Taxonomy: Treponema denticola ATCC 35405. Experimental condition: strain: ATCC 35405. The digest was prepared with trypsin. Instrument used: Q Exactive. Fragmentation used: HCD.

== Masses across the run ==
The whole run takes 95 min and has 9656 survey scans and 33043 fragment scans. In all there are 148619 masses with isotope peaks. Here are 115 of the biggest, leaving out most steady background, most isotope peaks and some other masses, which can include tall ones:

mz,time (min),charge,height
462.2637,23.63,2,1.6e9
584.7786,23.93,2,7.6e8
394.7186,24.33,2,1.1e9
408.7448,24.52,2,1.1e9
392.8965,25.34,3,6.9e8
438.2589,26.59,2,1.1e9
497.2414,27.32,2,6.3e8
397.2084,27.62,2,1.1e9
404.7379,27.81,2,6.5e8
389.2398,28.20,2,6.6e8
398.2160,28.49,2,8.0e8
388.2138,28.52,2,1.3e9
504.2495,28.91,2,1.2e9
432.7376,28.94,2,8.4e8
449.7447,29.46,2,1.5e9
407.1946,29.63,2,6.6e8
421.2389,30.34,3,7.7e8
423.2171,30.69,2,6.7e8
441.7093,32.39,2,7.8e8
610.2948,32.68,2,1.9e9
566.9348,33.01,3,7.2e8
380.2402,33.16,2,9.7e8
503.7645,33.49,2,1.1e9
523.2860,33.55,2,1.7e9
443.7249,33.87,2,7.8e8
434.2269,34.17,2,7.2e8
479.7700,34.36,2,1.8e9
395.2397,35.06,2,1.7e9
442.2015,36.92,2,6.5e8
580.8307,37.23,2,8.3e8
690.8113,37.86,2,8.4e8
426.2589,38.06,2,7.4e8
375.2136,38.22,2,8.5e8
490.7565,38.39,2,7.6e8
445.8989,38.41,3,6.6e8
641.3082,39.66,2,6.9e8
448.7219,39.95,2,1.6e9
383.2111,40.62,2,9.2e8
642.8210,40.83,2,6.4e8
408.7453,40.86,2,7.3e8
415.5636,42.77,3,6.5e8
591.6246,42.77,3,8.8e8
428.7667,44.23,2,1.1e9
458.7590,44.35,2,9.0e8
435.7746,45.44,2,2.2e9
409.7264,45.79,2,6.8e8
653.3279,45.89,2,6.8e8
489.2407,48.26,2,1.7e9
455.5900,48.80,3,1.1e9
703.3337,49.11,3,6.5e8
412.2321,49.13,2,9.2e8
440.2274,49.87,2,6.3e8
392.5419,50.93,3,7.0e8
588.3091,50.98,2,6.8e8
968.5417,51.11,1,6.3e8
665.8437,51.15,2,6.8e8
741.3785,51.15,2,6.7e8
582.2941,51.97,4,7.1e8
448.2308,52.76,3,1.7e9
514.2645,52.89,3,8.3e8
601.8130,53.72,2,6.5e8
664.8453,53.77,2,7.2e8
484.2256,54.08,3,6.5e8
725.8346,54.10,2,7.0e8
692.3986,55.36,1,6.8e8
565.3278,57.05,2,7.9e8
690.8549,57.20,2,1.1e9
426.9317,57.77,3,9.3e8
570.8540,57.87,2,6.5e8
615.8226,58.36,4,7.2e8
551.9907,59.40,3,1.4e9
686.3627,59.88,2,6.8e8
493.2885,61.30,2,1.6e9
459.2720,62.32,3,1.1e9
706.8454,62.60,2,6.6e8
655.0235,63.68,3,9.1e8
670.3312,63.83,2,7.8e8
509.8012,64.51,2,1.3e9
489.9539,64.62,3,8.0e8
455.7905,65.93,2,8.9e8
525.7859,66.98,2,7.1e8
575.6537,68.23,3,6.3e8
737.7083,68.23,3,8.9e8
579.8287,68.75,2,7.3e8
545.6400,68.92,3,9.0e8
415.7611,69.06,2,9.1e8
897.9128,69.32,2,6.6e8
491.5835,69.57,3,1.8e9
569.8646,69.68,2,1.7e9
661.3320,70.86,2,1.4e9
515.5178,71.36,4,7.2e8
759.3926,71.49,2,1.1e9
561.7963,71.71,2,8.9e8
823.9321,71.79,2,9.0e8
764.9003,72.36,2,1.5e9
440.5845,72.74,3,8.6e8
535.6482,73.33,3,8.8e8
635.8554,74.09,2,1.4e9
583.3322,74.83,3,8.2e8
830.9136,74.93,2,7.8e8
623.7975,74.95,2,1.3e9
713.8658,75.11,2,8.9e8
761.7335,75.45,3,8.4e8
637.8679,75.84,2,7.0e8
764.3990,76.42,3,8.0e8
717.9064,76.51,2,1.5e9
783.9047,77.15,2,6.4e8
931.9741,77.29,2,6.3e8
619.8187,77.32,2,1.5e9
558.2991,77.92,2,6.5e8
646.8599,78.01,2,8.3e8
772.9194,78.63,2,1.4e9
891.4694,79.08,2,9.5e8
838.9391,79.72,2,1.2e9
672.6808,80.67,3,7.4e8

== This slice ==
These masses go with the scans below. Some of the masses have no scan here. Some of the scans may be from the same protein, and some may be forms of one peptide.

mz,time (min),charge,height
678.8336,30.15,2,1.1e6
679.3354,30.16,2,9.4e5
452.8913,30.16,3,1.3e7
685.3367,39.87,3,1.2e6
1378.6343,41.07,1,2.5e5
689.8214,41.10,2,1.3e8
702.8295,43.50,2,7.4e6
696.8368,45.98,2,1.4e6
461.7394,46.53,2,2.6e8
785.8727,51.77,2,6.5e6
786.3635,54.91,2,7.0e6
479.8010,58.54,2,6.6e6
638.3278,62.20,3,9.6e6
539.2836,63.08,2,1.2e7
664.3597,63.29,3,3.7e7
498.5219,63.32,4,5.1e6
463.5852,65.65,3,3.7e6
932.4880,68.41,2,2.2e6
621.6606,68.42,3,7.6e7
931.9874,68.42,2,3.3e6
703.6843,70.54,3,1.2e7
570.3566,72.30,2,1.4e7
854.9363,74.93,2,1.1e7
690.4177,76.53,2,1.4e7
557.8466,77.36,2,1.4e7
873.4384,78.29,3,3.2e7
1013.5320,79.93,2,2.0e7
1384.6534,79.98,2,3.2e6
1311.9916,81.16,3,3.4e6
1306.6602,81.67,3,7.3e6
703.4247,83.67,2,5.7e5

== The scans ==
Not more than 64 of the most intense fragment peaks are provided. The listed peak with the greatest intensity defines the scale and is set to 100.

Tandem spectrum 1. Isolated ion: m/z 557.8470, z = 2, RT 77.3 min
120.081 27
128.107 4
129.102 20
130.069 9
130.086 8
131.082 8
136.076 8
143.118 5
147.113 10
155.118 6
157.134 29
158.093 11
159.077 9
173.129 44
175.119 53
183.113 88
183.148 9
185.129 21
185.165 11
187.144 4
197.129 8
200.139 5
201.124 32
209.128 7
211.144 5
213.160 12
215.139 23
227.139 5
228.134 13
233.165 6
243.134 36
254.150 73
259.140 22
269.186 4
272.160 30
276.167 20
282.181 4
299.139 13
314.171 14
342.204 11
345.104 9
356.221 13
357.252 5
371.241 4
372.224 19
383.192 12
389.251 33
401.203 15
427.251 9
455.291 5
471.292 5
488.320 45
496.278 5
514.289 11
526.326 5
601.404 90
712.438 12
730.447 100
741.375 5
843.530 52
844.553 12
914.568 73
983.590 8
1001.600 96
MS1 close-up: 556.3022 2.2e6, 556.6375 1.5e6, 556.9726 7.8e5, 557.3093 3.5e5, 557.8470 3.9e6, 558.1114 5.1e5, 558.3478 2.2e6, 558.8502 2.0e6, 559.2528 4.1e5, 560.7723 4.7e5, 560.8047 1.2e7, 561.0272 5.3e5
Shortlist: {"ISALELVLTR": "99%"}
Protein: DNA gyrase subunit B (gyrB, O87545)
Assignments: internal SA-28 = 131.082, internal AL-28 = 157.134, y_1-17 = 158.093, internal SA = 159.077, a_2 = 173.129, y_1 = 175.119, b_2-18 = 183.113, internal AL = 185.129, internal LV-28 = 185.165, internal LT-28 = 187.144, internal LT-18 = 197.129, b_2 = 201.124, internal LV = 213.160, internal LT = 215.139, internal LE = 243.134, b_3-18 = 254.150, y_2-17 = 259.140, b_3 = 272.160, y_2 = 276.167, internal ALE = 314.171, internal ELV = 342.204, internal LEL = 356.221, y_3-18 = 371.241, y_3-17 = 372.224, y_3 = 389.251, internal SALE = 401.203, y_4-17 = 471.292, y_4 = 488.320, b_5-18 = 496.278, b_5 = 514.289, y_5 = 601.404, y_6-18 = 712.438, y_6 = 730.447, y_7 = 843.530, y_8 = 914.568, y_9-18 = 983.590, y_9 = 1001.600

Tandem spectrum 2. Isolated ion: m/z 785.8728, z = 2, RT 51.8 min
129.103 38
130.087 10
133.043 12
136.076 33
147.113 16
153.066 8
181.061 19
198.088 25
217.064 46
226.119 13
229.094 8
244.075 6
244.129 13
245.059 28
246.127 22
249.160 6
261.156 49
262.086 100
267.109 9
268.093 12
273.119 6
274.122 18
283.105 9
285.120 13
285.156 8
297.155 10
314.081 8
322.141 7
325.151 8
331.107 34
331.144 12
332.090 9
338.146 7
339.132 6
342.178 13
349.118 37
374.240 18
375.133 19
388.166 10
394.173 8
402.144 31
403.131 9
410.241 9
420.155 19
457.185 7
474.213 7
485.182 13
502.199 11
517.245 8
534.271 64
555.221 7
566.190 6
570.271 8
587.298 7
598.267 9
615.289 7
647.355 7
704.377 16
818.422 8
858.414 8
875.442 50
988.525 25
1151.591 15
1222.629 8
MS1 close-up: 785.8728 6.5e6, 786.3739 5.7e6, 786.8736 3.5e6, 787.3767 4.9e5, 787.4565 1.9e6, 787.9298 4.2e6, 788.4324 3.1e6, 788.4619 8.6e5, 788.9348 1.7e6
Shortlist: {"M[Oxidation]NSAYIGNGIC[Carbamidomethyl]INK": "99%"}
Protein: M18 family aminopeptidase (TDE_2589, Q73K28)
Assignments: y_1-18 = 129.103, y_1-17 = 130.087, imm C(cam) = 133.043, imm Y = 136.076, y_1 = 147.113, b_2-64 = 198.088, internal GNG = 229.094, b_2-18 = 244.075, y_2-17 = 244.129, b_2-17 = 245.059, internal IC[Carbamidomethyl]-28 = 246.127, y_2 = 261.156, b_2 = 262.086, internal NSA = 273.119, internal IC[Carbamidomethyl] = 274.122, b_3-64 = 285.120, internal IGN = 285.156, internal SAY = 322.141, b_3-18 = 331.107, internal GIC[Carbamidomethyl] = 331.144, b_3-17 = 332.090, internal IGNG = 342.178, b_3 = 349.118, y_3 = 374.240, internal C[Carbamidomethyl]IN = 388.166, b_4-18 = 402.144, b_4-17 = 403.131, b_4 = 420.155, y_4-17 = 517.245, y_4 = 534.271, b_5-17 = 566.190, y_5 = 647.355, y_6 = 704.377, y_7 = 818.422, y_8-17 = 858.414, y_8 = 875.442, y_9 = 988.525, y_10 = 1151.591, y_11 = 1222.629

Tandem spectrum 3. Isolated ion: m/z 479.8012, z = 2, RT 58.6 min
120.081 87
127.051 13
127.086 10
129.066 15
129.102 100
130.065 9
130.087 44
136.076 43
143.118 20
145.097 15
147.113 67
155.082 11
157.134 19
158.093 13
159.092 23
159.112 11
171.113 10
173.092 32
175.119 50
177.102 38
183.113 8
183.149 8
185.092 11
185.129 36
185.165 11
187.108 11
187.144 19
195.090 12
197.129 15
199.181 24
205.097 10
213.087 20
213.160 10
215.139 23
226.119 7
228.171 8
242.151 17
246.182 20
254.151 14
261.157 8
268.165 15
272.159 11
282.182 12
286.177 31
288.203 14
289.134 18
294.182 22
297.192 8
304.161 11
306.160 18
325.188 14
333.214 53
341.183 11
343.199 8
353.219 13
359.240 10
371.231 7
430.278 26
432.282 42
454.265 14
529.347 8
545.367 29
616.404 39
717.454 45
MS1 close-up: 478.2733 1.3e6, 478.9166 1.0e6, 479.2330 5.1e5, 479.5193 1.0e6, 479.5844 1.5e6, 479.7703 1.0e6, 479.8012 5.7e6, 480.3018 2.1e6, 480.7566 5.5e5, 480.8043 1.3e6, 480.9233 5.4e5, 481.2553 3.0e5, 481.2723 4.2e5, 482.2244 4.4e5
Shortlist: {"AGLTAIVSVK": "99%"}
Protein: DNA gyrase subunit B (gyrB, O87545)
Assignments: b_2 = 129.066, y_1-18 = 129.102, y_1-17 = 130.087, y_1 = 147.113, y_2-18 = 228.171, b_3 = 242.151, y_2 = 246.182, internal GLT-18 = 254.151, internal LTA-18 = 268.165, internal GLT = 272.159, internal LTA = 286.177, b_4-18 = 325.188, y_3 = 333.214, b_4 = 343.199, internal AIVS = 371.231, y_4 = 432.282, y_5 = 545.367, y_6 = 616.404, y_7 = 717.454

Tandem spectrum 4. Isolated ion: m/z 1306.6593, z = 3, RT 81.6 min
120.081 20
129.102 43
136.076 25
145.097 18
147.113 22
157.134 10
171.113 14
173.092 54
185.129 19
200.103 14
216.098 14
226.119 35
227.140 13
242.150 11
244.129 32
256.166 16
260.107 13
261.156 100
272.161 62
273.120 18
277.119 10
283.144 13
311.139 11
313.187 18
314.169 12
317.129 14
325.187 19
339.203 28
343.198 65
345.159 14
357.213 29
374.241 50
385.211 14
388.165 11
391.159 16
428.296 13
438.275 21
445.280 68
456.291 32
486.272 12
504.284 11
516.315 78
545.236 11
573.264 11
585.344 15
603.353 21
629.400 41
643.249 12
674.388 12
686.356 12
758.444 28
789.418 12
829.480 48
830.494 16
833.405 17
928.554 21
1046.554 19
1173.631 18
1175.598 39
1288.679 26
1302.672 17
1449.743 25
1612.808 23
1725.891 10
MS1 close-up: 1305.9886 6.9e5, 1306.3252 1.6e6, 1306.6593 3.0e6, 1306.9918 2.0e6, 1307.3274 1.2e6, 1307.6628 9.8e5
Shortlist: {"TAVALFADKEEIGSVGNTGMQALYFENMVAEIAALNK picked at isotope +2": "95%"}
Protein: M18 family aminopeptidase (TDE_2589, Q73K28)
Assignments: imm F = 120.081, y_1-18 = 129.102, imm Y = 136.076, a_2 = 145.097, y_1 = 147.113, internal AL-28 = 157.134, internal AV = 171.113, b_2 = 173.092, internal AL = 185.129, internal QA = 200.103, internal NT = 216.098, internal AVA = 242.150, y_2-17 = 244.129, internal IAA = 256.166, internal MQ = 260.107, y_2 = 261.156, b_3 = 272.161, internal GNT = 273.120, internal FE = 277.119, internal YF-28 = 283.144, internal YF = 311.139, internal QAL = 313.187, internal AEI = 314.169, internal GMQ = 317.129, b_4-18 = 325.187, b_4 = 343.198, internal NMV = 345.159, y_3-17 = 357.213, y_3 = 374.241, internal AEIA = 385.211, internal GMQA = 388.165, internal FEN = 391.159, b_5-18 = 438.275, y_4 = 445.280, y_5 = 516.315, b_6-18 = 585.344, b_6 = 603.353, y_6 = 629.400, b_7 = 674.388, y_7 = 758.444, b_8 = 789.418, y_8 = 829.480, y_9 = 928.554, b_10 = 1046.554, y_11 = 1173.631, b_11 = 1175.598, b_12 = 1288.679, y_12 = 1302.672, y_13 = 1449.743, y_14 = 1612.808, y_15 = 1725.891

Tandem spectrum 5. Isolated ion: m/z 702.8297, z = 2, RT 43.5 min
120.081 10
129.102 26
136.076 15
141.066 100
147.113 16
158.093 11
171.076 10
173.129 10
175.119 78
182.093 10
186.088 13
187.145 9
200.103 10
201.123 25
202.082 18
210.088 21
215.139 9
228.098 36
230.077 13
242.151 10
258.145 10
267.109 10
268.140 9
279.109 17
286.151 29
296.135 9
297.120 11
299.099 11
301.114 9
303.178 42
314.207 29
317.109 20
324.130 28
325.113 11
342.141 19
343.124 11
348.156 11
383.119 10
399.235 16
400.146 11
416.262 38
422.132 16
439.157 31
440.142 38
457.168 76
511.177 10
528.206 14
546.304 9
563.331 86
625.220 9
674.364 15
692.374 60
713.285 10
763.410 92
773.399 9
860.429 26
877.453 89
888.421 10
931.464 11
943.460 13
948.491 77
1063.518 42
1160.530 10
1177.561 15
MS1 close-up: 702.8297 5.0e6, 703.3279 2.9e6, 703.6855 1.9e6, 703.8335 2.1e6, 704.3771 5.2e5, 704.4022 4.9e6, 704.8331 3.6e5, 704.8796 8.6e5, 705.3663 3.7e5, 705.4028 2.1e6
Shortlist: {"[Delta:H(2)C(2)]-GGSNDANAEFLQR": "90%"}
Protein: M18 family aminopeptidase (TDE_2589, Q73K28)
Assignments: imm F = 120.081, b_2 = 141.066, y_1-17 = 158.093, y_1 = 175.119, internal AN = 186.088, a_3 = 200.103, internal SN = 202.082, b_3-18 = 210.088, b_3 = 228.098, internal ND = 230.077, internal LQ = 242.151, y_2-17 = 286.151, internal SND-18 = 299.099, internal NDA = 301.114, y_2 = 303.178, internal SND = 317.109, b_4-18 = 324.130, b_4-17 = 325.113, b_4 = 342.141, internal AEF = 348.156, y_3-17 = 399.235, y_3 = 416.262, b_5-18 = 439.157, b_5-17 = 440.142, b_5 = 457.168, b_6-17 = 511.177, b_6 = 528.206, y_4-17 = 546.304, y_4 = 563.331, b_7-17 = 625.220, y_5-18 = 674.364, y_5 = 692.374, b_8 = 713.285, y_6 = 763.410, y_7-17 = 860.429, y_7 = 877.453, y_8-17 = 931.464, y_8 = 948.491, y_9 = 1063.518, y_10-17 = 1160.530, y_10 = 1177.561

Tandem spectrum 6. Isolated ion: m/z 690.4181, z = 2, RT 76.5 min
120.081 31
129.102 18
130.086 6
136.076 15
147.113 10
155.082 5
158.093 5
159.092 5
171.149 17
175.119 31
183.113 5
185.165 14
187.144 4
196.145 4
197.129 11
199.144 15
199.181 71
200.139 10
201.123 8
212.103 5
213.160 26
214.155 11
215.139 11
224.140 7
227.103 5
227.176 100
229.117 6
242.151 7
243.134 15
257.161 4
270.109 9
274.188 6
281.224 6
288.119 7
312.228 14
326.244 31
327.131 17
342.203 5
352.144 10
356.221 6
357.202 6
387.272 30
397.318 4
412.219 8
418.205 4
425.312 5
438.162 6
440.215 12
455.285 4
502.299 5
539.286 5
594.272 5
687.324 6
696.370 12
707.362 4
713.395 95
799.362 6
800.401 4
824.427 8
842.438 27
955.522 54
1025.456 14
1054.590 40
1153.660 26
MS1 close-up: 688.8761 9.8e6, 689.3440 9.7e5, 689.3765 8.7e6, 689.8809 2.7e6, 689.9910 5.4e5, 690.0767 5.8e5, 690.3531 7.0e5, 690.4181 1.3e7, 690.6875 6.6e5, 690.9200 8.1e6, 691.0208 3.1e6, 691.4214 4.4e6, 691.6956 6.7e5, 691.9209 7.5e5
Shortlist: {"ILVVLEPNDIVR": "99%"}
Protein: DNA gyrase subunit B (gyrB, O87545)
Assignments: y_1-17 = 158.093, internal VV-28 = 171.149, y_1 = 175.119, internal LV-28 = 185.165, internal VV = 199.144, a_2 = 199.181, internal DI-28 = 201.123, internal PN = 212.103, internal LV = 213.160, internal LE-28 = 215.139, internal EP = 227.103, b_2 = 227.176, internal DI = 229.117, internal LE = 243.134, y_2-17 = 257.161, y_2 = 274.188, internal LVV = 312.228, b_3 = 326.244, internal PND = 327.131, internal VLE = 342.203, y_6^2+ = 357.202, y_3 = 387.272, a_4 = 397.318, b_4 = 425.312, internal PNDI = 440.215, y_4 = 502.299, internal PNDIV = 539.286, y_6-17 = 696.370, y_6 = 713.395, y_7-18 = 824.427, y_7 = 842.438, y_8 = 955.522, y_9 = 1054.590, y_10 = 1153.660

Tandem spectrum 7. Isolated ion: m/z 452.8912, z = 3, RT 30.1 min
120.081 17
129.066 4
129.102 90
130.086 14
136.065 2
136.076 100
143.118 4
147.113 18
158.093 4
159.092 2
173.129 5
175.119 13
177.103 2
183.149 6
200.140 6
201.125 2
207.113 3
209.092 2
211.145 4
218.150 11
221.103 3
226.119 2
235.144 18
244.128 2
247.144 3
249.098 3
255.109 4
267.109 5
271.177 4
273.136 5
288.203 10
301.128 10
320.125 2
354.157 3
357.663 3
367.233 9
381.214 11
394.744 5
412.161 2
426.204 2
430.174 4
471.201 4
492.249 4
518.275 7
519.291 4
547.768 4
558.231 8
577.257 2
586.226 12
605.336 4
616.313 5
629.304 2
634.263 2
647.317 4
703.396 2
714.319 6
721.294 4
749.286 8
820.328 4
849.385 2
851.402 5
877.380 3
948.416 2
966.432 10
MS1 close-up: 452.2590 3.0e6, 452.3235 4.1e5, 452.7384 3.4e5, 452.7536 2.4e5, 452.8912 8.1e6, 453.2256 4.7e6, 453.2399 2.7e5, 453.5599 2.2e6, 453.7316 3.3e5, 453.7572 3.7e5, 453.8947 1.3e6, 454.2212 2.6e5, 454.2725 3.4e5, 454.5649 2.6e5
Shortlist: {"VYKDGFEHYAK": "99%"}
Protein: DNA gyrase subunit B (gyrB, O87545)
Assignments: imm F = 120.081, y_1-18 = 129.102, y_1-17 = 130.086, imm Y = 136.076, y_1 = 147.113, y_2-18 = 200.140, y_2-17 = 201.125, y_2 = 218.150, a_2 = 235.144, internal KD = 244.128, internal EH-18 = 249.098, internal EH = 267.109, b_5-18^2+ = 273.136, internal HY = 301.128, internal DGF = 320.125, y_3 = 381.214, internal EHY-18 = 412.161, y_7^2+ = 426.204, internal EHY = 430.174, internal GFEH = 471.201, y_4 = 518.275, y_9^2+ = 547.768, y_10^2+ = 629.304, y_5 = 647.317, y_7 = 851.402, y_8-18 = 948.416, y_8 = 966.432

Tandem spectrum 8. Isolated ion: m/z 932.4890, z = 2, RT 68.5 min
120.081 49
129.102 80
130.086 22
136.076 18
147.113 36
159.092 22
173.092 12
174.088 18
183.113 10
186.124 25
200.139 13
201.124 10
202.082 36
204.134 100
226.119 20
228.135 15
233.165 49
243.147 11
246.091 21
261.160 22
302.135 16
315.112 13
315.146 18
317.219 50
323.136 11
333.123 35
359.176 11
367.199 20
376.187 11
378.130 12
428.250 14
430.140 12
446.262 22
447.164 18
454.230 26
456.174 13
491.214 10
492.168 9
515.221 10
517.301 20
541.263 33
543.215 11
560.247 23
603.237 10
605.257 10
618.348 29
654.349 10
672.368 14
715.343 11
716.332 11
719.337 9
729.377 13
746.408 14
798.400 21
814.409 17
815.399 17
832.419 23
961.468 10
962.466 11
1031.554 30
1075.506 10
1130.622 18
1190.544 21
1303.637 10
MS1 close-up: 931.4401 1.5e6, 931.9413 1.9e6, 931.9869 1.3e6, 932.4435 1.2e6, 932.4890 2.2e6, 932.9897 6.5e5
Shortlist: {"IFDDNKVVWQTAELGK picked at isotope +1": "99%"}
Protein: M18 family aminopeptidase (TDE_2589, Q73K28)
Assignments: imm F = 120.081, y_1-18 = 129.102, y_1-17 = 130.086, y_1 = 147.113, imm W = 159.092, internal TA = 173.092, y_2-18 = 186.124, y_2 = 204.134, a_2 = 233.165, b_2-18 = 243.147, b_2 = 261.160, internal TAE = 302.135, internal WQ = 315.146, y_3 = 317.219, b_3 = 376.187, internal FDD = 378.130, y_4-18 = 428.250, y_4 = 446.262, b_4 = 491.214, y_5 = 517.301, b_5 = 605.257, y_6 = 618.348, b_6-18 = 715.343, b_6-17 = 716.332, y_7-17 = 729.377, y_7 = 746.408, b_7-18 = 814.409, b_7-17 = 815.399, b_7 = 832.419, y_9 = 1031.554, y_10 = 1130.622

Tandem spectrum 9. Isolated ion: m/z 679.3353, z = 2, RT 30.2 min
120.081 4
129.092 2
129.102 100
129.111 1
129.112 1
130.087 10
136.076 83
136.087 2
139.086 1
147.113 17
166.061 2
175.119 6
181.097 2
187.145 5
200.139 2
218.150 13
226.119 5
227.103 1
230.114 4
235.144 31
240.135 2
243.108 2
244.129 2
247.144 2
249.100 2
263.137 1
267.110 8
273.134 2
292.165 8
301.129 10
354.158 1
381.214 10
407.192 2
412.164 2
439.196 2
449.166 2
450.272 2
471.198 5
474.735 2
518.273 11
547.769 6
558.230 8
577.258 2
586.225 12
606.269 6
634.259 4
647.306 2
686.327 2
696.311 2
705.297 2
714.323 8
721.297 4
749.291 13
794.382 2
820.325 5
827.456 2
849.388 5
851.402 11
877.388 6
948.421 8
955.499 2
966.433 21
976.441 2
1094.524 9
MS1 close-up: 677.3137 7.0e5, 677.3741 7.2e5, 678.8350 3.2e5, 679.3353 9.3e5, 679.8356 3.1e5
Shortlist: {"VYKDGFEHYAK picked at isotope +1": "99%"}
Protein: DNA gyrase subunit B (gyrB, O87545)
Assignments: imm F = 120.081, y_1-18 = 129.102, y_1-17 = 130.087, imm Y = 136.076, y_1 = 147.113, y_2-18 = 200.139, y_2 = 218.150, a_2 = 235.144, internal KD = 244.129, internal EH-18 = 249.100, b_2 = 263.137, internal EH = 267.110, internal HY-28 = 273.134, internal YK = 292.165, internal HY = 301.129, y_3 = 381.214, internal YKD = 407.192, internal DGFE = 449.166, internal GFEH = 471.198, y_4 = 518.273, y_9^2+ = 547.769, y_5 = 647.306, y_6 = 794.382, y_7 = 851.402, y_8-18 = 948.421, y_8 = 966.433, b_8 = 976.441, y_9 = 1094.524

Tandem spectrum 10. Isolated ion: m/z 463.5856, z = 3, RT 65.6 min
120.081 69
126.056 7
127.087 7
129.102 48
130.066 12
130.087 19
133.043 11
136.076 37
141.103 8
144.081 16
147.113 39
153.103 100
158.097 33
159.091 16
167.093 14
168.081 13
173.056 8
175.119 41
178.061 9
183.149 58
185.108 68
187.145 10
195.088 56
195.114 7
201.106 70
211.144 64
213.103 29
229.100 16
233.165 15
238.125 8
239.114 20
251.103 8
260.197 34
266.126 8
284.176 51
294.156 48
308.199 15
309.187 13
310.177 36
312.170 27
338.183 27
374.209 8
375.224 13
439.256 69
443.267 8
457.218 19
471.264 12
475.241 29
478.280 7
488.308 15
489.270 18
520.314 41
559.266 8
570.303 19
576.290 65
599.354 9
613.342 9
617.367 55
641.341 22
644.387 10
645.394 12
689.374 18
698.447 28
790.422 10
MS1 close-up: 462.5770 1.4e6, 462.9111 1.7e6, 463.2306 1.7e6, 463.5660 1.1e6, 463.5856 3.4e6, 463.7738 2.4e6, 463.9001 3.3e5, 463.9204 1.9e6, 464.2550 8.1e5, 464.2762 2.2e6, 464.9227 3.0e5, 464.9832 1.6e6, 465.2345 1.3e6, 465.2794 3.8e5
Shortlist: {"GHVYLAMPPLYK": "99%"}
Protein: DNA gyrase subunit B (gyrB, O87545)
Assignments: y_1-18 = 129.102, y_1-17 = 130.087, imm Y = 136.076, y_1 = 147.113, a_2 = 167.093, b_2 = 195.088, b_3 = 294.156, internal PPL = 308.199, y_5^2+ = 309.187, y_2 = 310.177, b_6-18^2+ = 312.170, internal PLY = 374.209, b_4 = 457.218, internal PPLY = 471.264, y_4 = 520.314, b_5 = 570.303, a_6 = 613.342, y_5 = 617.367, b_6 = 641.341

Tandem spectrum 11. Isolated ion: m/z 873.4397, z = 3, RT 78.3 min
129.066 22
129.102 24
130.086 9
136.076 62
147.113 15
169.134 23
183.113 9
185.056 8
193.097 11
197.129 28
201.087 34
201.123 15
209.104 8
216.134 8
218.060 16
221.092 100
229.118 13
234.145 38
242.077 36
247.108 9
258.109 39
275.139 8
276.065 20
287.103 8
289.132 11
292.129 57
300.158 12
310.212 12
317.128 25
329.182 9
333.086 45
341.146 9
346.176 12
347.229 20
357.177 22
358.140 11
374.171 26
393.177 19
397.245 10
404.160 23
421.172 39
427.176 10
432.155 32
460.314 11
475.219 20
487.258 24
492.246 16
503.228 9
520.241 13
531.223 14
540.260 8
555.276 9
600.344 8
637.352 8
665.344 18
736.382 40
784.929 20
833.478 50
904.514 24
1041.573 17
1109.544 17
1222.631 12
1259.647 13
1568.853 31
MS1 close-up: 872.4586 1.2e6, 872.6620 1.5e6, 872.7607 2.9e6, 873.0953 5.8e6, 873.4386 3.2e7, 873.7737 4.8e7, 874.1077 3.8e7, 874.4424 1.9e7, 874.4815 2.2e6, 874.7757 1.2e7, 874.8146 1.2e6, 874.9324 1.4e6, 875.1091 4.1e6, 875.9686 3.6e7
Shortlist: {"YGAEVVDC[Carbamidomethyl]GVPVLSMHAPFEILSK": "99%"}
Protein: M18 family aminopeptidase (TDE_2589, Q73K28)
Assignments: y_1-18 = 129.102, y_1-17 = 130.086, imm Y = 136.076, y_1 = 147.113, a_2 = 193.097, y_2-18 = 216.134, b_2 = 221.092, y_2 = 234.145, internal GAE = 258.109, b_3 = 292.129, internal AEV = 300.158, internal PVL = 310.212, internal C[Carbamidomethyl]GV = 317.128, internal DC[Carbamidomethyl]G = 333.086, y_3 = 347.229, internal GAEV = 357.177, internal PFE = 374.171, a_4 = 393.177, internal PVLS = 397.245, b_4 = 421.172, internal SMHA = 427.176, internal VDC[Carbamidomethyl]G = 432.155, y_4 = 460.314, internal PFEI = 487.258, a_5 = 492.246, b_5 = 520.241, internal PVLSMH = 665.344, y_14^2+ = 784.929, y_7 = 833.478, y_8 = 904.514, y_9 = 1041.573, y_11 = 1259.647, y_14 = 1568.853

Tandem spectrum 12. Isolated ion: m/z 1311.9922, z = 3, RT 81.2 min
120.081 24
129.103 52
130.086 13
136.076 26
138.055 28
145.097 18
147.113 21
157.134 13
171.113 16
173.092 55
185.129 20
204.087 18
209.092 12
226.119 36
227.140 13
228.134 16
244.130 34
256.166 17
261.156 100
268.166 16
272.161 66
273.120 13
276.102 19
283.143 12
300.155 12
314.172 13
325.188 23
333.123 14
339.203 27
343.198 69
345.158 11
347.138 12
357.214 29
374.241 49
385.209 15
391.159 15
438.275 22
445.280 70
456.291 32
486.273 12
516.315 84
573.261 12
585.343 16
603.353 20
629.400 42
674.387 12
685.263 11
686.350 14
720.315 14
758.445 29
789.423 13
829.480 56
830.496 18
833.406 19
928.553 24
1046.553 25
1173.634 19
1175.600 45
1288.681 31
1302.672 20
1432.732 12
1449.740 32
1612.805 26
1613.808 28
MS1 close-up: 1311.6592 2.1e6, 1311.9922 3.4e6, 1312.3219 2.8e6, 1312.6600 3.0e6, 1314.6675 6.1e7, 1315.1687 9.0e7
Shortlist: {"TAVALFADKEEIGSVGNTGM[Oxidation]QALYFENMVAEIAALNK picked at isotope +2": "95%"}
Protein: M18 family aminopeptidase (TDE_2589, Q73K28)
Assignments: imm F = 120.081, y_1-18 = 129.103, y_1-17 = 130.086, imm Y = 136.076, a_2 = 145.097, y_1 = 147.113, internal AL-28 = 157.134, internal AV = 171.113, b_2 = 173.092, internal AL = 185.129, internal LN = 228.134, y_2-17 = 244.130, internal IAA = 256.166, y_2 = 261.156, b_3 = 272.161, internal GNT = 273.120, internal M[Oxidation]Q = 276.102, internal EIG = 300.155, internal AEI = 314.172, b_4-18 = 325.188, internal GM[Oxidation]Q = 333.123, b_4 = 343.198, internal NMV = 345.158, internal M[Oxidation]QA = 347.138, y_3-17 = 357.214, y_3 = 374.241, internal AEIA = 385.209, internal FEN = 391.159, b_5-18 = 438.275, y_4 = 445.280, y_5 = 516.315, b_6-18 = 585.343, b_6 = 603.353, y_6 = 629.400, b_7 = 674.387, y_7 = 758.445, b_8 = 789.423, y_8 = 829.480, y_9 = 928.553, b_10 = 1046.553, y_11 = 1173.634, b_11 = 1175.600, b_12 = 1288.681, y_12 = 1302.672, b_14 = 1432.732, y_13 = 1449.740, y_14 = 1612.805, y_14 13C = 1613.808

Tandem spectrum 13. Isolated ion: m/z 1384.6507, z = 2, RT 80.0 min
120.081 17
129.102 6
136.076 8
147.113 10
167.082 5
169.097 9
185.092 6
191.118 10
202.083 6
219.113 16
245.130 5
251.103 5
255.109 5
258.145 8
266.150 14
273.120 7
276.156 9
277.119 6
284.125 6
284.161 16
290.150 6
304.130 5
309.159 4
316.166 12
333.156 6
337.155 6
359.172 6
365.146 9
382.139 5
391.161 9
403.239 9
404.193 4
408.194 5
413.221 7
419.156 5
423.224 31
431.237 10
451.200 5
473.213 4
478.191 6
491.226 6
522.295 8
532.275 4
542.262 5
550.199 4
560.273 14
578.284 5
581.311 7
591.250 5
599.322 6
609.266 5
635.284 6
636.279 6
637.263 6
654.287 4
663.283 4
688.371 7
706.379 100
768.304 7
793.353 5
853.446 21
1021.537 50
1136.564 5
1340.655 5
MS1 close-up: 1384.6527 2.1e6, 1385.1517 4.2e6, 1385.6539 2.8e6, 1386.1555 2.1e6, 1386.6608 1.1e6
Shortlist: {"AFANSYMLSADVSAGFDPAFPSVFEK": "99%"}
Protein: M18 family aminopeptidase (TDE_2589, Q73K28)
Assignments: imm F = 120.081, y_1-18 = 129.102, imm Y = 136.076, y_1 = 147.113, internal PS-18 = 167.082, internal PA = 169.097, internal PS = 185.092, a_2 = 191.118, internal NS = 202.083, b_2 = 219.113, internal ML = 245.130, internal SY = 251.103, internal ANS-18 = 255.109, y_2-18 = 258.145, internal PSV-18 = 266.150, internal ANS = 273.120, y_2 = 276.156, internal FE = 277.119, internal DPA = 284.125, internal PSV = 284.161, b_3 = 290.150, internal PAF = 316.166, internal FAN = 333.156, internal NSY = 365.146, internal AGFD = 391.161, b_4 = 404.193, internal YML = 408.194, internal PAFP = 413.221, y_3 = 423.224, b_5-18 = 473.213, b_5 = 491.226, y_4 = 522.295, internal PSVFE = 560.273, internal PAFPSV = 599.322, b_6-18 = 636.279, b_6-17 = 637.263, b_6 = 654.287, y_6-18 = 688.371, y_6 = 706.379, b_7-17 = 768.304, y_7 = 853.446, y_9 = 1021.537, y_10 = 1136.564, y_12 = 1340.655

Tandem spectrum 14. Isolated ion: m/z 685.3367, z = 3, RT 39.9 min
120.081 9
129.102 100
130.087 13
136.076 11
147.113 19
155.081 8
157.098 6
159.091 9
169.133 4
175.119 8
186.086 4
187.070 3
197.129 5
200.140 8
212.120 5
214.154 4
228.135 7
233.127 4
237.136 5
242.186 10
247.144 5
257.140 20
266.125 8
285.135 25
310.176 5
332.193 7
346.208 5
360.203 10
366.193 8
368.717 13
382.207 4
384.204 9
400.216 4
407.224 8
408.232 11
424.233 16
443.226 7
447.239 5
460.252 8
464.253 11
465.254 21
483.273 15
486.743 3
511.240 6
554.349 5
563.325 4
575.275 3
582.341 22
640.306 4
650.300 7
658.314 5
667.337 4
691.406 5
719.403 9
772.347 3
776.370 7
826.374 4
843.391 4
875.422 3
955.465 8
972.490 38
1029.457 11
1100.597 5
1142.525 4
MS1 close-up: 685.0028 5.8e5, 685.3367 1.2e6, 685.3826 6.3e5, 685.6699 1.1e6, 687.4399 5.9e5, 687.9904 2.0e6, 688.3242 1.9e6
Shortlist: {"HFVVVHQIGEANM[Oxidation]DQGQK picked at isotope +1": "98%"}
Protein: UDP-N-acetylglucosamine--N-acetylmuramyl-(pentapeptide) pyrophosphoryl-undecaprenol N-acetylglucosamine transferase (murG, Q73L91)
Assignments: imm F = 120.081, y_1-18 = 129.102, y_1-17 = 130.087, y_1 = 147.113, a_2 = 257.140, b_2 = 285.135, y_3 = 332.193, b_6^2+ = 360.203, b_3-18 = 366.193, b_3 = 384.204, b_7^2+ = 424.233, y_4-17 = 443.226, y_4 = 460.252, b_4 = 483.273, a_5 = 554.349, y_5 = 575.275, b_5 = 582.341, y_6-64 = 658.314, a_6 = 691.406, b_6 = 719.403, y_8-64 = 843.391, y_10-64 = 1029.457

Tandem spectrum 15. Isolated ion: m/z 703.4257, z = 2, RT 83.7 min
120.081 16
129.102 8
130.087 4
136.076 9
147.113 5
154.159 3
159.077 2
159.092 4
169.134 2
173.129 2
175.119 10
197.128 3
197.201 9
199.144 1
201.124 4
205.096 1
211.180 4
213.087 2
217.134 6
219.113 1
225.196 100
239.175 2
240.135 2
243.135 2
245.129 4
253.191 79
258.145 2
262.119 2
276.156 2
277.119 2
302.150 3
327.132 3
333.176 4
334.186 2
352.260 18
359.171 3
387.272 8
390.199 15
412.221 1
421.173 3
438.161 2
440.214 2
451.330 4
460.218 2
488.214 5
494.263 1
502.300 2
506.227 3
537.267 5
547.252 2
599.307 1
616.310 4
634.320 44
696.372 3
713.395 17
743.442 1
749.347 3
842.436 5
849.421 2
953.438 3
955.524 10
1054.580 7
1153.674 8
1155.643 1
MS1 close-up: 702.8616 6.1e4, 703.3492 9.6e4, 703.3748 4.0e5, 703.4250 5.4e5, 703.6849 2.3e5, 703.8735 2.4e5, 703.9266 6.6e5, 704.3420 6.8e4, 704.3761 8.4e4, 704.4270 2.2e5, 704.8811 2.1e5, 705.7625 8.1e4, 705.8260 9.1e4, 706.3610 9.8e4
Compared with scan 6, this peptide measures about 26.02 Da heavier. Shared peaks include scan 6's y_1, y_3, y_4, y_6, y_7, y_8, y_9 and y_10. Moved by the same mass: that scan's b_2 to 253.191, b_3 to 352.260, b_4 to 451.330.
Shortlist: {"[Delta:H(2)C(2)]-ILVVLEPNDIVR": "85%"}
Protein: DNA gyrase subunit B (gyrB, O87545)
Assignments: y_1 = 175.119, internal VV = 199.144, a_2 = 225.196, internal LE = 243.135, b_2 = 253.191, internal PND = 327.132, b_3 = 352.260, y_3 = 387.272, internal PNDI = 440.214, b_4 = 451.330, y_4 = 502.300, y_6-17 = 696.372, y_6 = 713.395, y_7 = 842.436, y_8 = 955.524, y_9 = 1054.580, y_10 = 1153.674

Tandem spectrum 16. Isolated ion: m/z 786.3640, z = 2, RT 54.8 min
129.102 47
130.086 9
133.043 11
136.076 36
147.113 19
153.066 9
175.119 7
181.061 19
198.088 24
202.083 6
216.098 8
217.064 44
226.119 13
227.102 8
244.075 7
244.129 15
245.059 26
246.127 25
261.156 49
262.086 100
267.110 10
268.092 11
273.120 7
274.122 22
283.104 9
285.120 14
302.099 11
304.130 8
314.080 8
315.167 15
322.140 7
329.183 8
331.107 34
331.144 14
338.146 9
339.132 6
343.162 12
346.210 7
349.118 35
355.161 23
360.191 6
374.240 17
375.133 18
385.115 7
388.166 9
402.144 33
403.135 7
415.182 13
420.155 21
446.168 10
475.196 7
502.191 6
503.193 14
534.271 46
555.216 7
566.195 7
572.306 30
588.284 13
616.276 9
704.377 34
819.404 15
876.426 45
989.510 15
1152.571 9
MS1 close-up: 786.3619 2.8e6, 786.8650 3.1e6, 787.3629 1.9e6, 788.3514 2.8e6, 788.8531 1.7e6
Compared with scan 2, the neutral mass is about 0.98 Da heavier. Recurring here: scan 2's b_2, b_3, b_4, y_1, y_2, y_3, y_4 and y_6. Shifted by that mass: that scan's y_7 to 819.404, y_8 to 876.426, y_9 to 989.510, y_10 to 1152.571.
Shortlist: {"M[Oxidation]NSAYIGN[Deamidated]GIC[Carbamidomethyl]INK": "99%"}
Protein: M18 family aminopeptidase (TDE_2589, Q73K28)
Assignments: y_1-18 = 129.102, y_1-17 = 130.086, imm C(cam) = 133.043, imm Y = 136.076, y_1 = 147.113, b_2-64 = 198.088, internal NS = 202.083, b_2-18 = 244.075, y_2-17 = 244.129, b_2-17 = 245.059, internal IC[Carbamidomethyl]-28 = 246.127, y_2 = 261.156, b_2 = 262.086, internal NSA = 273.120, internal IC[Carbamidomethyl] = 274.122, b_3-64 = 285.120, internal SAY-18 = 304.130, internal SAY = 322.140, b_3-18 = 331.107, internal GIC[Carbamidomethyl] = 331.144, internal IGN[Deamidated]G = 343.162, b_3 = 349.118, y_3 = 374.240, internal C[Carbamidomethyl]IN = 388.166, b_4-18 = 402.144, b_4 = 420.155, internal N[Deamidated]GIC[Carbamidomethyl] = 446.168, y_4 = 534.271, b_5-17 = 566.195, y_6 = 704.377, y_7 = 819.404, y_8 = 876.426, y_9 = 989.510, y_10 = 1152.571

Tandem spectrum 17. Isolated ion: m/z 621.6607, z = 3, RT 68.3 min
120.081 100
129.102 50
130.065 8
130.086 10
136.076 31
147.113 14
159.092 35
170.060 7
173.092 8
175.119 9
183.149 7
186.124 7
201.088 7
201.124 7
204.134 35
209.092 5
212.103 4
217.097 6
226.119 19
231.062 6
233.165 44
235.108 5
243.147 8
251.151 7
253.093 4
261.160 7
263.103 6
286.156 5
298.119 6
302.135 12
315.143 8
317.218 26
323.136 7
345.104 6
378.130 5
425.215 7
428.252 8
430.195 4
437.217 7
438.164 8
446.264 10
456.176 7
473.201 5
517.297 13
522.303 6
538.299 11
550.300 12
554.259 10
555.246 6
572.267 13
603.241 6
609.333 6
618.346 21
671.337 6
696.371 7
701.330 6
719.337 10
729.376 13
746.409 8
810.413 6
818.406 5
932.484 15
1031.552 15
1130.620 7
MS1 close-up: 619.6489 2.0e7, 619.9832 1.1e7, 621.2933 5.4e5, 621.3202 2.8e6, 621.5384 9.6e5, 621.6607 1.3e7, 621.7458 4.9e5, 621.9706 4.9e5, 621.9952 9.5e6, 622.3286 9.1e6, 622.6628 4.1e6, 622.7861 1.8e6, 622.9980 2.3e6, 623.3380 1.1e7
Shortlist: {"IFDDNKVVWQTAELGK": "99%"}
Protein: M18 family aminopeptidase (TDE_2589, Q73K28)
Assignments: imm F = 120.081, y_1-18 = 129.102, y_1-17 = 130.086, y_1 = 147.113, imm W = 159.092, internal TA = 173.092, y_2-18 = 186.124, internal AE = 201.088, y_2 = 204.134, internal DD = 231.062, a_2 = 233.165, internal FD-28 = 235.108, b_2-18 = 243.147, b_2 = 261.160, internal FD = 263.103, internal VW = 286.156, internal TAE = 302.135, internal WQ = 315.143, y_3 = 317.218, internal DDN = 345.104, internal FDD = 378.130, y_4-18 = 428.252, internal QTAE = 430.195, y_4 = 446.264, b_4-18 = 473.201, y_5 = 517.297, y_6 = 618.346, y_7-17 = 729.376, y_7 = 746.409, y_8 = 932.484, y_9 = 1031.552, y_10 = 1130.620

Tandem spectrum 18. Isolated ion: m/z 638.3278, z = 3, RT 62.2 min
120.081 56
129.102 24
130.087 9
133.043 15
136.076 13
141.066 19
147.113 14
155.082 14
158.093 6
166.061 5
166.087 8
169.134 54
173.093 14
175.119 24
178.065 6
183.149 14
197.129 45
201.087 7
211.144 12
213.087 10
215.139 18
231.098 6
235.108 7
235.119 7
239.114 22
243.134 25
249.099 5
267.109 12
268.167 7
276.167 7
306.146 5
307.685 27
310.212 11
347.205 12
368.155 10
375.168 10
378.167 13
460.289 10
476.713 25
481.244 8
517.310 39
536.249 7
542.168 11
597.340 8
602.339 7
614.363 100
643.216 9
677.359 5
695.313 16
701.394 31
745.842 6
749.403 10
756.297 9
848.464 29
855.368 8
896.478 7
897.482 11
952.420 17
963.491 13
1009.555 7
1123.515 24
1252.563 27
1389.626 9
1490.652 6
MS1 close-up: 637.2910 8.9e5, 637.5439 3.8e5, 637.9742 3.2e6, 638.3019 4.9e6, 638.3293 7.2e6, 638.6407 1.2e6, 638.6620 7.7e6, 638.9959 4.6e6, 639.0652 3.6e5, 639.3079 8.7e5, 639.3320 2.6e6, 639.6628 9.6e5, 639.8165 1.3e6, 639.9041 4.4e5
Shortlist: {"IPVITHEC[Carbamidomethyl]DFSPGLATR": "99%"}
Protein: UDP-N-acetylglucosamine--N-acetylmuramyl-(pentapeptide) pyrophosphoryl-undecaprenol N-acetylglucosamine transferase (murG, Q73L91)
Assignments: imm F = 120.081, imm C(cam) = 133.043, internal PG = 155.082, y_1-17 = 158.093, internal PV-28 = 169.134, internal AT = 173.093, y_1 = 175.119, a_2 = 183.149, internal PV = 197.129, b_2 = 211.144, internal IT = 215.139, internal FS = 235.108, internal TH = 239.114, internal HE-18 = 249.099, internal HE = 267.109, internal PGL = 268.167, y_2 = 276.167, y_6^2+ = 307.685, b_3 = 310.212, y_3 = 347.205, internal THE = 368.155, y_4 = 460.289, internal ITHE = 481.244, y_5 = 517.310, internal HEC[Carbamidomethyl]D = 542.168, y_6-17 = 597.340, y_6 = 614.363, internal PVITHE = 677.359, y_12^2+ = 695.313, y_7 = 701.394, y_13^2+ = 745.842, y_8 = 848.464, y_9 = 963.491, y_10 = 1123.515, y_11 = 1252.563, y_12 = 1389.626

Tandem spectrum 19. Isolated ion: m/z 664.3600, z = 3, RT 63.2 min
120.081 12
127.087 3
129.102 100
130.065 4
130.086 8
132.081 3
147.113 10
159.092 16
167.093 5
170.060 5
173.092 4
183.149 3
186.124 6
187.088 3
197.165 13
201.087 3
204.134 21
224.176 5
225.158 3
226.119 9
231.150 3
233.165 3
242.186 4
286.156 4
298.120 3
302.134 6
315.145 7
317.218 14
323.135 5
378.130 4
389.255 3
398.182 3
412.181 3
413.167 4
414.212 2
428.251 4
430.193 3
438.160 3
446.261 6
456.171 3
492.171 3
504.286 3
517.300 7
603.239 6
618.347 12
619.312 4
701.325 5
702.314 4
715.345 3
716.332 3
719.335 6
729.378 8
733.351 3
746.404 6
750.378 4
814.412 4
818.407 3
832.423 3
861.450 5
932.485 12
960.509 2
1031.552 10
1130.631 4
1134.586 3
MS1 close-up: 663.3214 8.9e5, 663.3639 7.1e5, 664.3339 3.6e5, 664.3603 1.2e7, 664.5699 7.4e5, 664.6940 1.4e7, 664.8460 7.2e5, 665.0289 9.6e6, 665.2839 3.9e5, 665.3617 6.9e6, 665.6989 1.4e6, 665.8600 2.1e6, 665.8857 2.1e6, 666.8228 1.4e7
Compared with scan 17, the neutral mass is about 128.10 Da heavier. Recurring here: scan 17's y_3, y_4, y_5, y_6, y_7, y_8, y_9 and y_10. Shifted by that mass: that scan's b_2 to 389.255 (b_3 here).
Shortlist: {"KIFDDNKVVWQTAELGK": "99%"}
Protein: M18 family aminopeptidase (TDE_2589, Q73K28)
Assignments: imm F = 120.081, y_1-18 = 129.102, y_1-17 = 130.086, y_1 = 147.113, imm W = 159.092, internal TA = 173.092, b_3-18^2+ = 186.124, internal AE = 201.087, y_2 = 204.134, b_2-18 = 224.176, b_2-17 = 225.158, b_2 = 242.186, internal VW = 286.156, internal TAE = 302.134, internal WQ = 315.145, y_3 = 317.218, internal FDD = 378.130, b_3 = 389.255, internal VWQ = 414.212, y_4-18 = 428.251, internal QTAE = 430.193, y_4 = 446.261, internal FDDN = 492.171, b_4 = 504.286, y_5 = 517.300, y_6 = 618.347, b_5 = 619.312, b_6-18 = 715.345, b_6-17 = 716.332, y_7-17 = 729.378, b_6 = 733.351, y_7 = 746.404, b_7 = 861.450, y_8 = 932.485, b_8 = 960.509, y_9 = 1031.552, y_10 = 1130.631

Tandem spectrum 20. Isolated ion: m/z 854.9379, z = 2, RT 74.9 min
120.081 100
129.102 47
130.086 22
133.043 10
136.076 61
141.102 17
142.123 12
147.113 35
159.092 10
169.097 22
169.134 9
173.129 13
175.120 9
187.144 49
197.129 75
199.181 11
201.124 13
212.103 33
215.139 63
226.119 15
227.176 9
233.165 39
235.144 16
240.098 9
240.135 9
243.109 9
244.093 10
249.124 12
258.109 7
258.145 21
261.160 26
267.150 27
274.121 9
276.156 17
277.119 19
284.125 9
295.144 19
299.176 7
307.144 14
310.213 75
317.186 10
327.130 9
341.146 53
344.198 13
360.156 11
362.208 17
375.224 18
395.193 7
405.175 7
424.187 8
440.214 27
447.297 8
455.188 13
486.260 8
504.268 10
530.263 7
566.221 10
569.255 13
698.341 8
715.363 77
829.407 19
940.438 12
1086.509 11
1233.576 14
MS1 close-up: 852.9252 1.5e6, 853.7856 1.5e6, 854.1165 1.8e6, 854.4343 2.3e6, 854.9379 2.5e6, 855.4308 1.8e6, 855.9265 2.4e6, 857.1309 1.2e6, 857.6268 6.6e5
Shortlist: {"LTLFFEQNPNEVEK picked at isotope +1": "99%"}
Protein: DNA gyrase subunit B (gyrB, O87545)
Assignments: imm F = 120.081, y_1-18 = 129.102, y_1-17 = 130.086, y_1 = 147.113, a_2 = 187.144, b_2-18 = 197.129, internal NP = 212.103, b_2 = 215.139, internal LF-28 = 233.165, internal EQ-18 = 240.098, internal QN = 243.109, internal NE = 244.093, internal FE-28 = 249.124, internal EQ = 258.109, y_2-18 = 258.145, internal LF = 261.160, internal FF-28 = 267.150, y_2 = 276.156, internal FE = 277.119, internal FF = 295.144, b_3-18 = 310.213, internal PNE = 341.146, internal TLF-18 = 344.198, internal TLF = 362.208, y_3 = 375.224, internal FEQ = 405.175, internal FFE = 424.187, internal PNEV = 440.214, internal NPNE = 455.188, y_4-18 = 486.260, y_4 = 504.268, internal PNEVE = 569.255, y_6-17 = 698.341, y_6 = 715.363, y_7 = 829.407, y_8-17 = 940.438, y_9 = 1086.509, y_10 = 1233.576

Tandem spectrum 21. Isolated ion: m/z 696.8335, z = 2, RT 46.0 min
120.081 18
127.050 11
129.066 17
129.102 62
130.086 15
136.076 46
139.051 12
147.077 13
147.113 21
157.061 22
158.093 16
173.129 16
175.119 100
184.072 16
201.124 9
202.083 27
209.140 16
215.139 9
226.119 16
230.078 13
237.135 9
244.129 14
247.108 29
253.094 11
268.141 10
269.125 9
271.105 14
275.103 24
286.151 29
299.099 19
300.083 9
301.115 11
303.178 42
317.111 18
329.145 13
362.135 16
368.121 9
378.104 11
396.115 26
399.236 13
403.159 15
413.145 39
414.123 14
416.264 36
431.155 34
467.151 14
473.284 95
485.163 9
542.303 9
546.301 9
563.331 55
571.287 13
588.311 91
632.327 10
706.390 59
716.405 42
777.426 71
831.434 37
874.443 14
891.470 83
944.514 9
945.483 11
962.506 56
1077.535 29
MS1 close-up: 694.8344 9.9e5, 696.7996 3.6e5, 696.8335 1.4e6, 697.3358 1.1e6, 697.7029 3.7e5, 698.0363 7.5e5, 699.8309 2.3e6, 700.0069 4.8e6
Compared with scan 5, this peptide measures about 11.99 Da lighter. Recurring here: scan 5's y_1, y_2, y_3 and y_4.
Shortlist: {"GGSNDANAE[Methyl]FLQR": "90%"}
Protein: M18 family aminopeptidase (TDE_2589, Q73K28)
Assignments: imm F = 120.081, y_1-17 = 158.093, y_1 = 175.119, b_3-18 = 184.072, b_3 = 202.083, internal ND = 230.078, y_2-17 = 286.151, b_4-17 = 299.099, internal NDA = 301.115, y_2 = 303.178, internal SND = 317.111, internal NAE[Methyl] = 329.145, y_3-17 = 399.236, a_5 = 403.159, b_5-18 = 413.145, b_5-17 = 414.123, y_3 = 416.264, b_5 = 431.155, b_6-17 = 485.163, y_4-17 = 546.301, y_4 = 563.331, y_5 = 706.390, y_6 = 777.426, y_7-17 = 874.443, y_7 = 891.470, y_8-17 = 945.483, y_8 = 962.506, y_9 = 1077.535

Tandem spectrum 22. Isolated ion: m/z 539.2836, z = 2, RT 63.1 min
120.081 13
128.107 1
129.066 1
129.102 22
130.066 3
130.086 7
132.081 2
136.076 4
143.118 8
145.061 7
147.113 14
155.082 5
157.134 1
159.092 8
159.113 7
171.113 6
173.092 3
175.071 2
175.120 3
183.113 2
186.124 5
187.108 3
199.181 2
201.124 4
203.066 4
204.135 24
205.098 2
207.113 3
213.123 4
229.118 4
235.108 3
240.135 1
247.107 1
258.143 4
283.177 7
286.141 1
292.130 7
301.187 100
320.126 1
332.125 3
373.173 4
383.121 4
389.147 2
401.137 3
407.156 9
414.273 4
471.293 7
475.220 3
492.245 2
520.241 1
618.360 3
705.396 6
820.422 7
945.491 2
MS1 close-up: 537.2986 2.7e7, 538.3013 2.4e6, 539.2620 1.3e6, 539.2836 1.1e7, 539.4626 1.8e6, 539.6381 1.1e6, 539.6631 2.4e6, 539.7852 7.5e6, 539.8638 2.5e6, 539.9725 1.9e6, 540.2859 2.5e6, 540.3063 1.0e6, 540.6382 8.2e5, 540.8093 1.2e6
Shortlist: {"SGLDSFGLPGK": "99%"}
Protein: DNA gyrase subunit B (gyrB, O87545)
Assignments: imm F = 120.081, y_1-18 = 129.102, y_1-17 = 130.086, internal GL-28 = 143.118, b_2 = 145.061, y_1 = 147.113, internal PG = 155.082, internal GL = 171.113, internal DS-28 = 175.071, y_2-18 = 186.124, y_2-17 = 187.108, internal LD-28 = 201.124, internal DS = 203.066, y_2 = 204.135, internal FG = 205.098, internal SF-28 = 207.113, internal LD = 229.118, internal SF = 235.108, b_3-18 = 240.135, b_3 = 258.143, y_3-18 = 283.177, internal GLD = 286.141, internal SFG = 292.130, y_3 = 301.187, b_4 = 373.173, internal DSFG = 407.156, y_4 = 414.273, y_5 = 471.293, y_6 = 618.360, y_7 = 705.396, y_8 = 820.422

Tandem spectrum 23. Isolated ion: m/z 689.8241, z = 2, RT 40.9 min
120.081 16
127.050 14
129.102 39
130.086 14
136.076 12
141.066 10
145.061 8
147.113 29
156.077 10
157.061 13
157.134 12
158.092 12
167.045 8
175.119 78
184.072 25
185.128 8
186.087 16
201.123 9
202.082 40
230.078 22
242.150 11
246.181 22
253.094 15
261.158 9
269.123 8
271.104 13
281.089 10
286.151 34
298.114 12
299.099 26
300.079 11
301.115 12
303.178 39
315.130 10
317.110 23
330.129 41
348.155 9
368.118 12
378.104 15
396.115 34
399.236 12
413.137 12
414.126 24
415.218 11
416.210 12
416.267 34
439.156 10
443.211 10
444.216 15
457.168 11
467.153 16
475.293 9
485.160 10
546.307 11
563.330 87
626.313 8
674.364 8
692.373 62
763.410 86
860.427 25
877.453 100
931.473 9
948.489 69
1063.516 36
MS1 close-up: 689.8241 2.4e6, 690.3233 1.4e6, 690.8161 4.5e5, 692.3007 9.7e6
Relative to scan 21, the neutral mass is about 14.02 Da lighter. Shared peaks include scan 21's b_3, y_1, y_2 and y_4. Moved by the same mass: scan 21's y_5 to 692.373, y_6 to 763.410, y_7 to 877.453, y_8 to 948.489, y_9 to 1063.516.
Shortlist: {"GGSNDANAEFLQR": "99%"}
Protein: M18 family aminopeptidase (TDE_2589, Q73K28)
Assignments: imm F = 120.081, internal GS-18 = 127.050, internal GS = 145.061, y_1-17 = 158.092, y_1 = 175.119, b_3-18 = 184.072, internal AN = 186.087, b_3 = 202.082, internal ND = 230.078, internal LQ = 242.150, internal FL = 261.158, y_2-17 = 286.151, b_4-18 = 298.114, b_4-17 = 299.099, internal NDA = 301.115, y_2 = 303.178, internal NAE = 315.130, internal SND = 317.110, internal AEF = 348.155, y_3-17 = 399.236, b_5-17 = 414.126, b_6-17 = 485.160, y_4-17 = 546.307, y_4 = 563.330, y_5-18 = 674.364, y_5 = 692.373, y_6 = 763.410, y_7-17 = 860.427, y_7 = 877.453, y_8-17 = 931.473, y_8 = 948.489, y_9 = 1063.516

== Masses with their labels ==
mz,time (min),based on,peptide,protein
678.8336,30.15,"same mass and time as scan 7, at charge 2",VYKDGFEHYAK,gyrB
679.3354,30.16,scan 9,VYKDGFEHYAK picked at isotope +1,gyrB
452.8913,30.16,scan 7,VYKDGFEHYAK,gyrB
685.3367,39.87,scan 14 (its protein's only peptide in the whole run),HFVVVHQIGEANM[Oxidation]DQGQK picked at isotope +1,murG (rests on one peptide)
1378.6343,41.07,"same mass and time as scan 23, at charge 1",GGSNDANAEFLQR,M18 family aminopeptidase (Q73K28)
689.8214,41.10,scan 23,GGSNDANAEFLQR,M18 family aminopeptidase (Q73K28)
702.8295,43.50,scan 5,[Delta:H(2)C(2)]-GGSNDANAEFLQR,M18 family aminopeptidase (Q73K28)
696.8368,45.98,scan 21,GGSNDANAE[Methyl]FLQR,M18 family aminopeptidase (Q73K28)
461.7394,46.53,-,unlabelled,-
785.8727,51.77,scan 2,M[Oxidation]NSAYIGNGIC[Carbamidomethyl]INK,M18 family aminopeptidase (Q73K28)
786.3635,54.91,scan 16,M[Oxidation]NSAYIGN[Deamidated]GIC[Carbamidomethyl]INK,M18 family aminopeptidase (Q73K28)
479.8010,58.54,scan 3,AGLTAIVSVK,gyrB
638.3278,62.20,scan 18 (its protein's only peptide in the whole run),IPVITHEC[Carbamidomethyl]DFSPGLATR,murG (rests on one peptide)
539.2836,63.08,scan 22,SGLDSFGLPGK,gyrB
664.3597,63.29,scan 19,KIFDDNKVVWQTAELGK,M18 family aminopeptidase (Q73K28)
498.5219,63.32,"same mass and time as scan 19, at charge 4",KIFDDNKVVWQTAELGK,M18 family aminopeptidase (Q73K28)
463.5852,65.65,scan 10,GHVYLAMPPLYK,gyrB
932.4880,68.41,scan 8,IFDDNKVVWQTAELGK picked at isotope +1,M18 family aminopeptidase (Q73K28)
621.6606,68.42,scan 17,IFDDNKVVWQTAELGK,M18 family aminopeptidase (Q73K28)
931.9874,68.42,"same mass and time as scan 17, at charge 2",IFDDNKVVWQTAELGK,M18 family aminopeptidase (Q73K28)
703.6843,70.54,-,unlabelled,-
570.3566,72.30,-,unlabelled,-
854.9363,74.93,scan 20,LTLFFEQNPNEVEK picked at isotope +1,gyrB
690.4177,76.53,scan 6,ILVVLEPNDIVR,gyrB
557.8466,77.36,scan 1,ISALELVLTR,gyrB
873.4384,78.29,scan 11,YGAEVVDC[Carbamidomethyl]GVPVLSMHAPFEILSK,M18 family aminopeptidase (Q73K28)
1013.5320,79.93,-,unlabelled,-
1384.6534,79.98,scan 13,AFANSYMLSADVSAGFDPAFPSVFEK,M18 family aminopeptidase (Q73K28)
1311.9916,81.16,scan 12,TAVALFADKEEIGSVGNTGM[Oxidation]QALYFENMVAEIAALNK picked at isotope +2,M18 family aminopeptidase (Q73K28)
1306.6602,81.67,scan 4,TAVALFADKEEIGSVGNTGMQALYFENMVAEIAALNK picked at isotope +2,M18 family aminopeptidase (Q73K28)
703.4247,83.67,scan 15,[Delta:H(2)C(2)]-ILVVLEPNDIVR,gyrB

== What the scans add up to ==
- Scans 1, 3, 6, 7, 9, 10, 15, 20 and 22: 7 peptides of DNA gyrase subunit B (gyrB, O87545). These scans cover residues 59-70, 88-97, 134-144, 322-331, 362-375, 401-411 and 529-540 of its 638 residues.
- Scans 2, 4, 5, 8, 11, 12, 13, 16, 17, 19, 21 and 23: 7 peptides of M18 family aminopeptidase (TDE_2589, Q73K28). These scans cover residues 290-326, 336-375, 383-395, 398-414 and 430-453 of its 468 residues.
- Scans 14 and 18: 2 peptides of UDP-N-acetylglucosamine--N-acetylmuramyl-(pentapeptide) pyrophosphoryl-undecaprenol N-acetylglucosamine transferase (murG, Q73L91). These scans cover residues 124-140 and 226-243 of its 391 residues.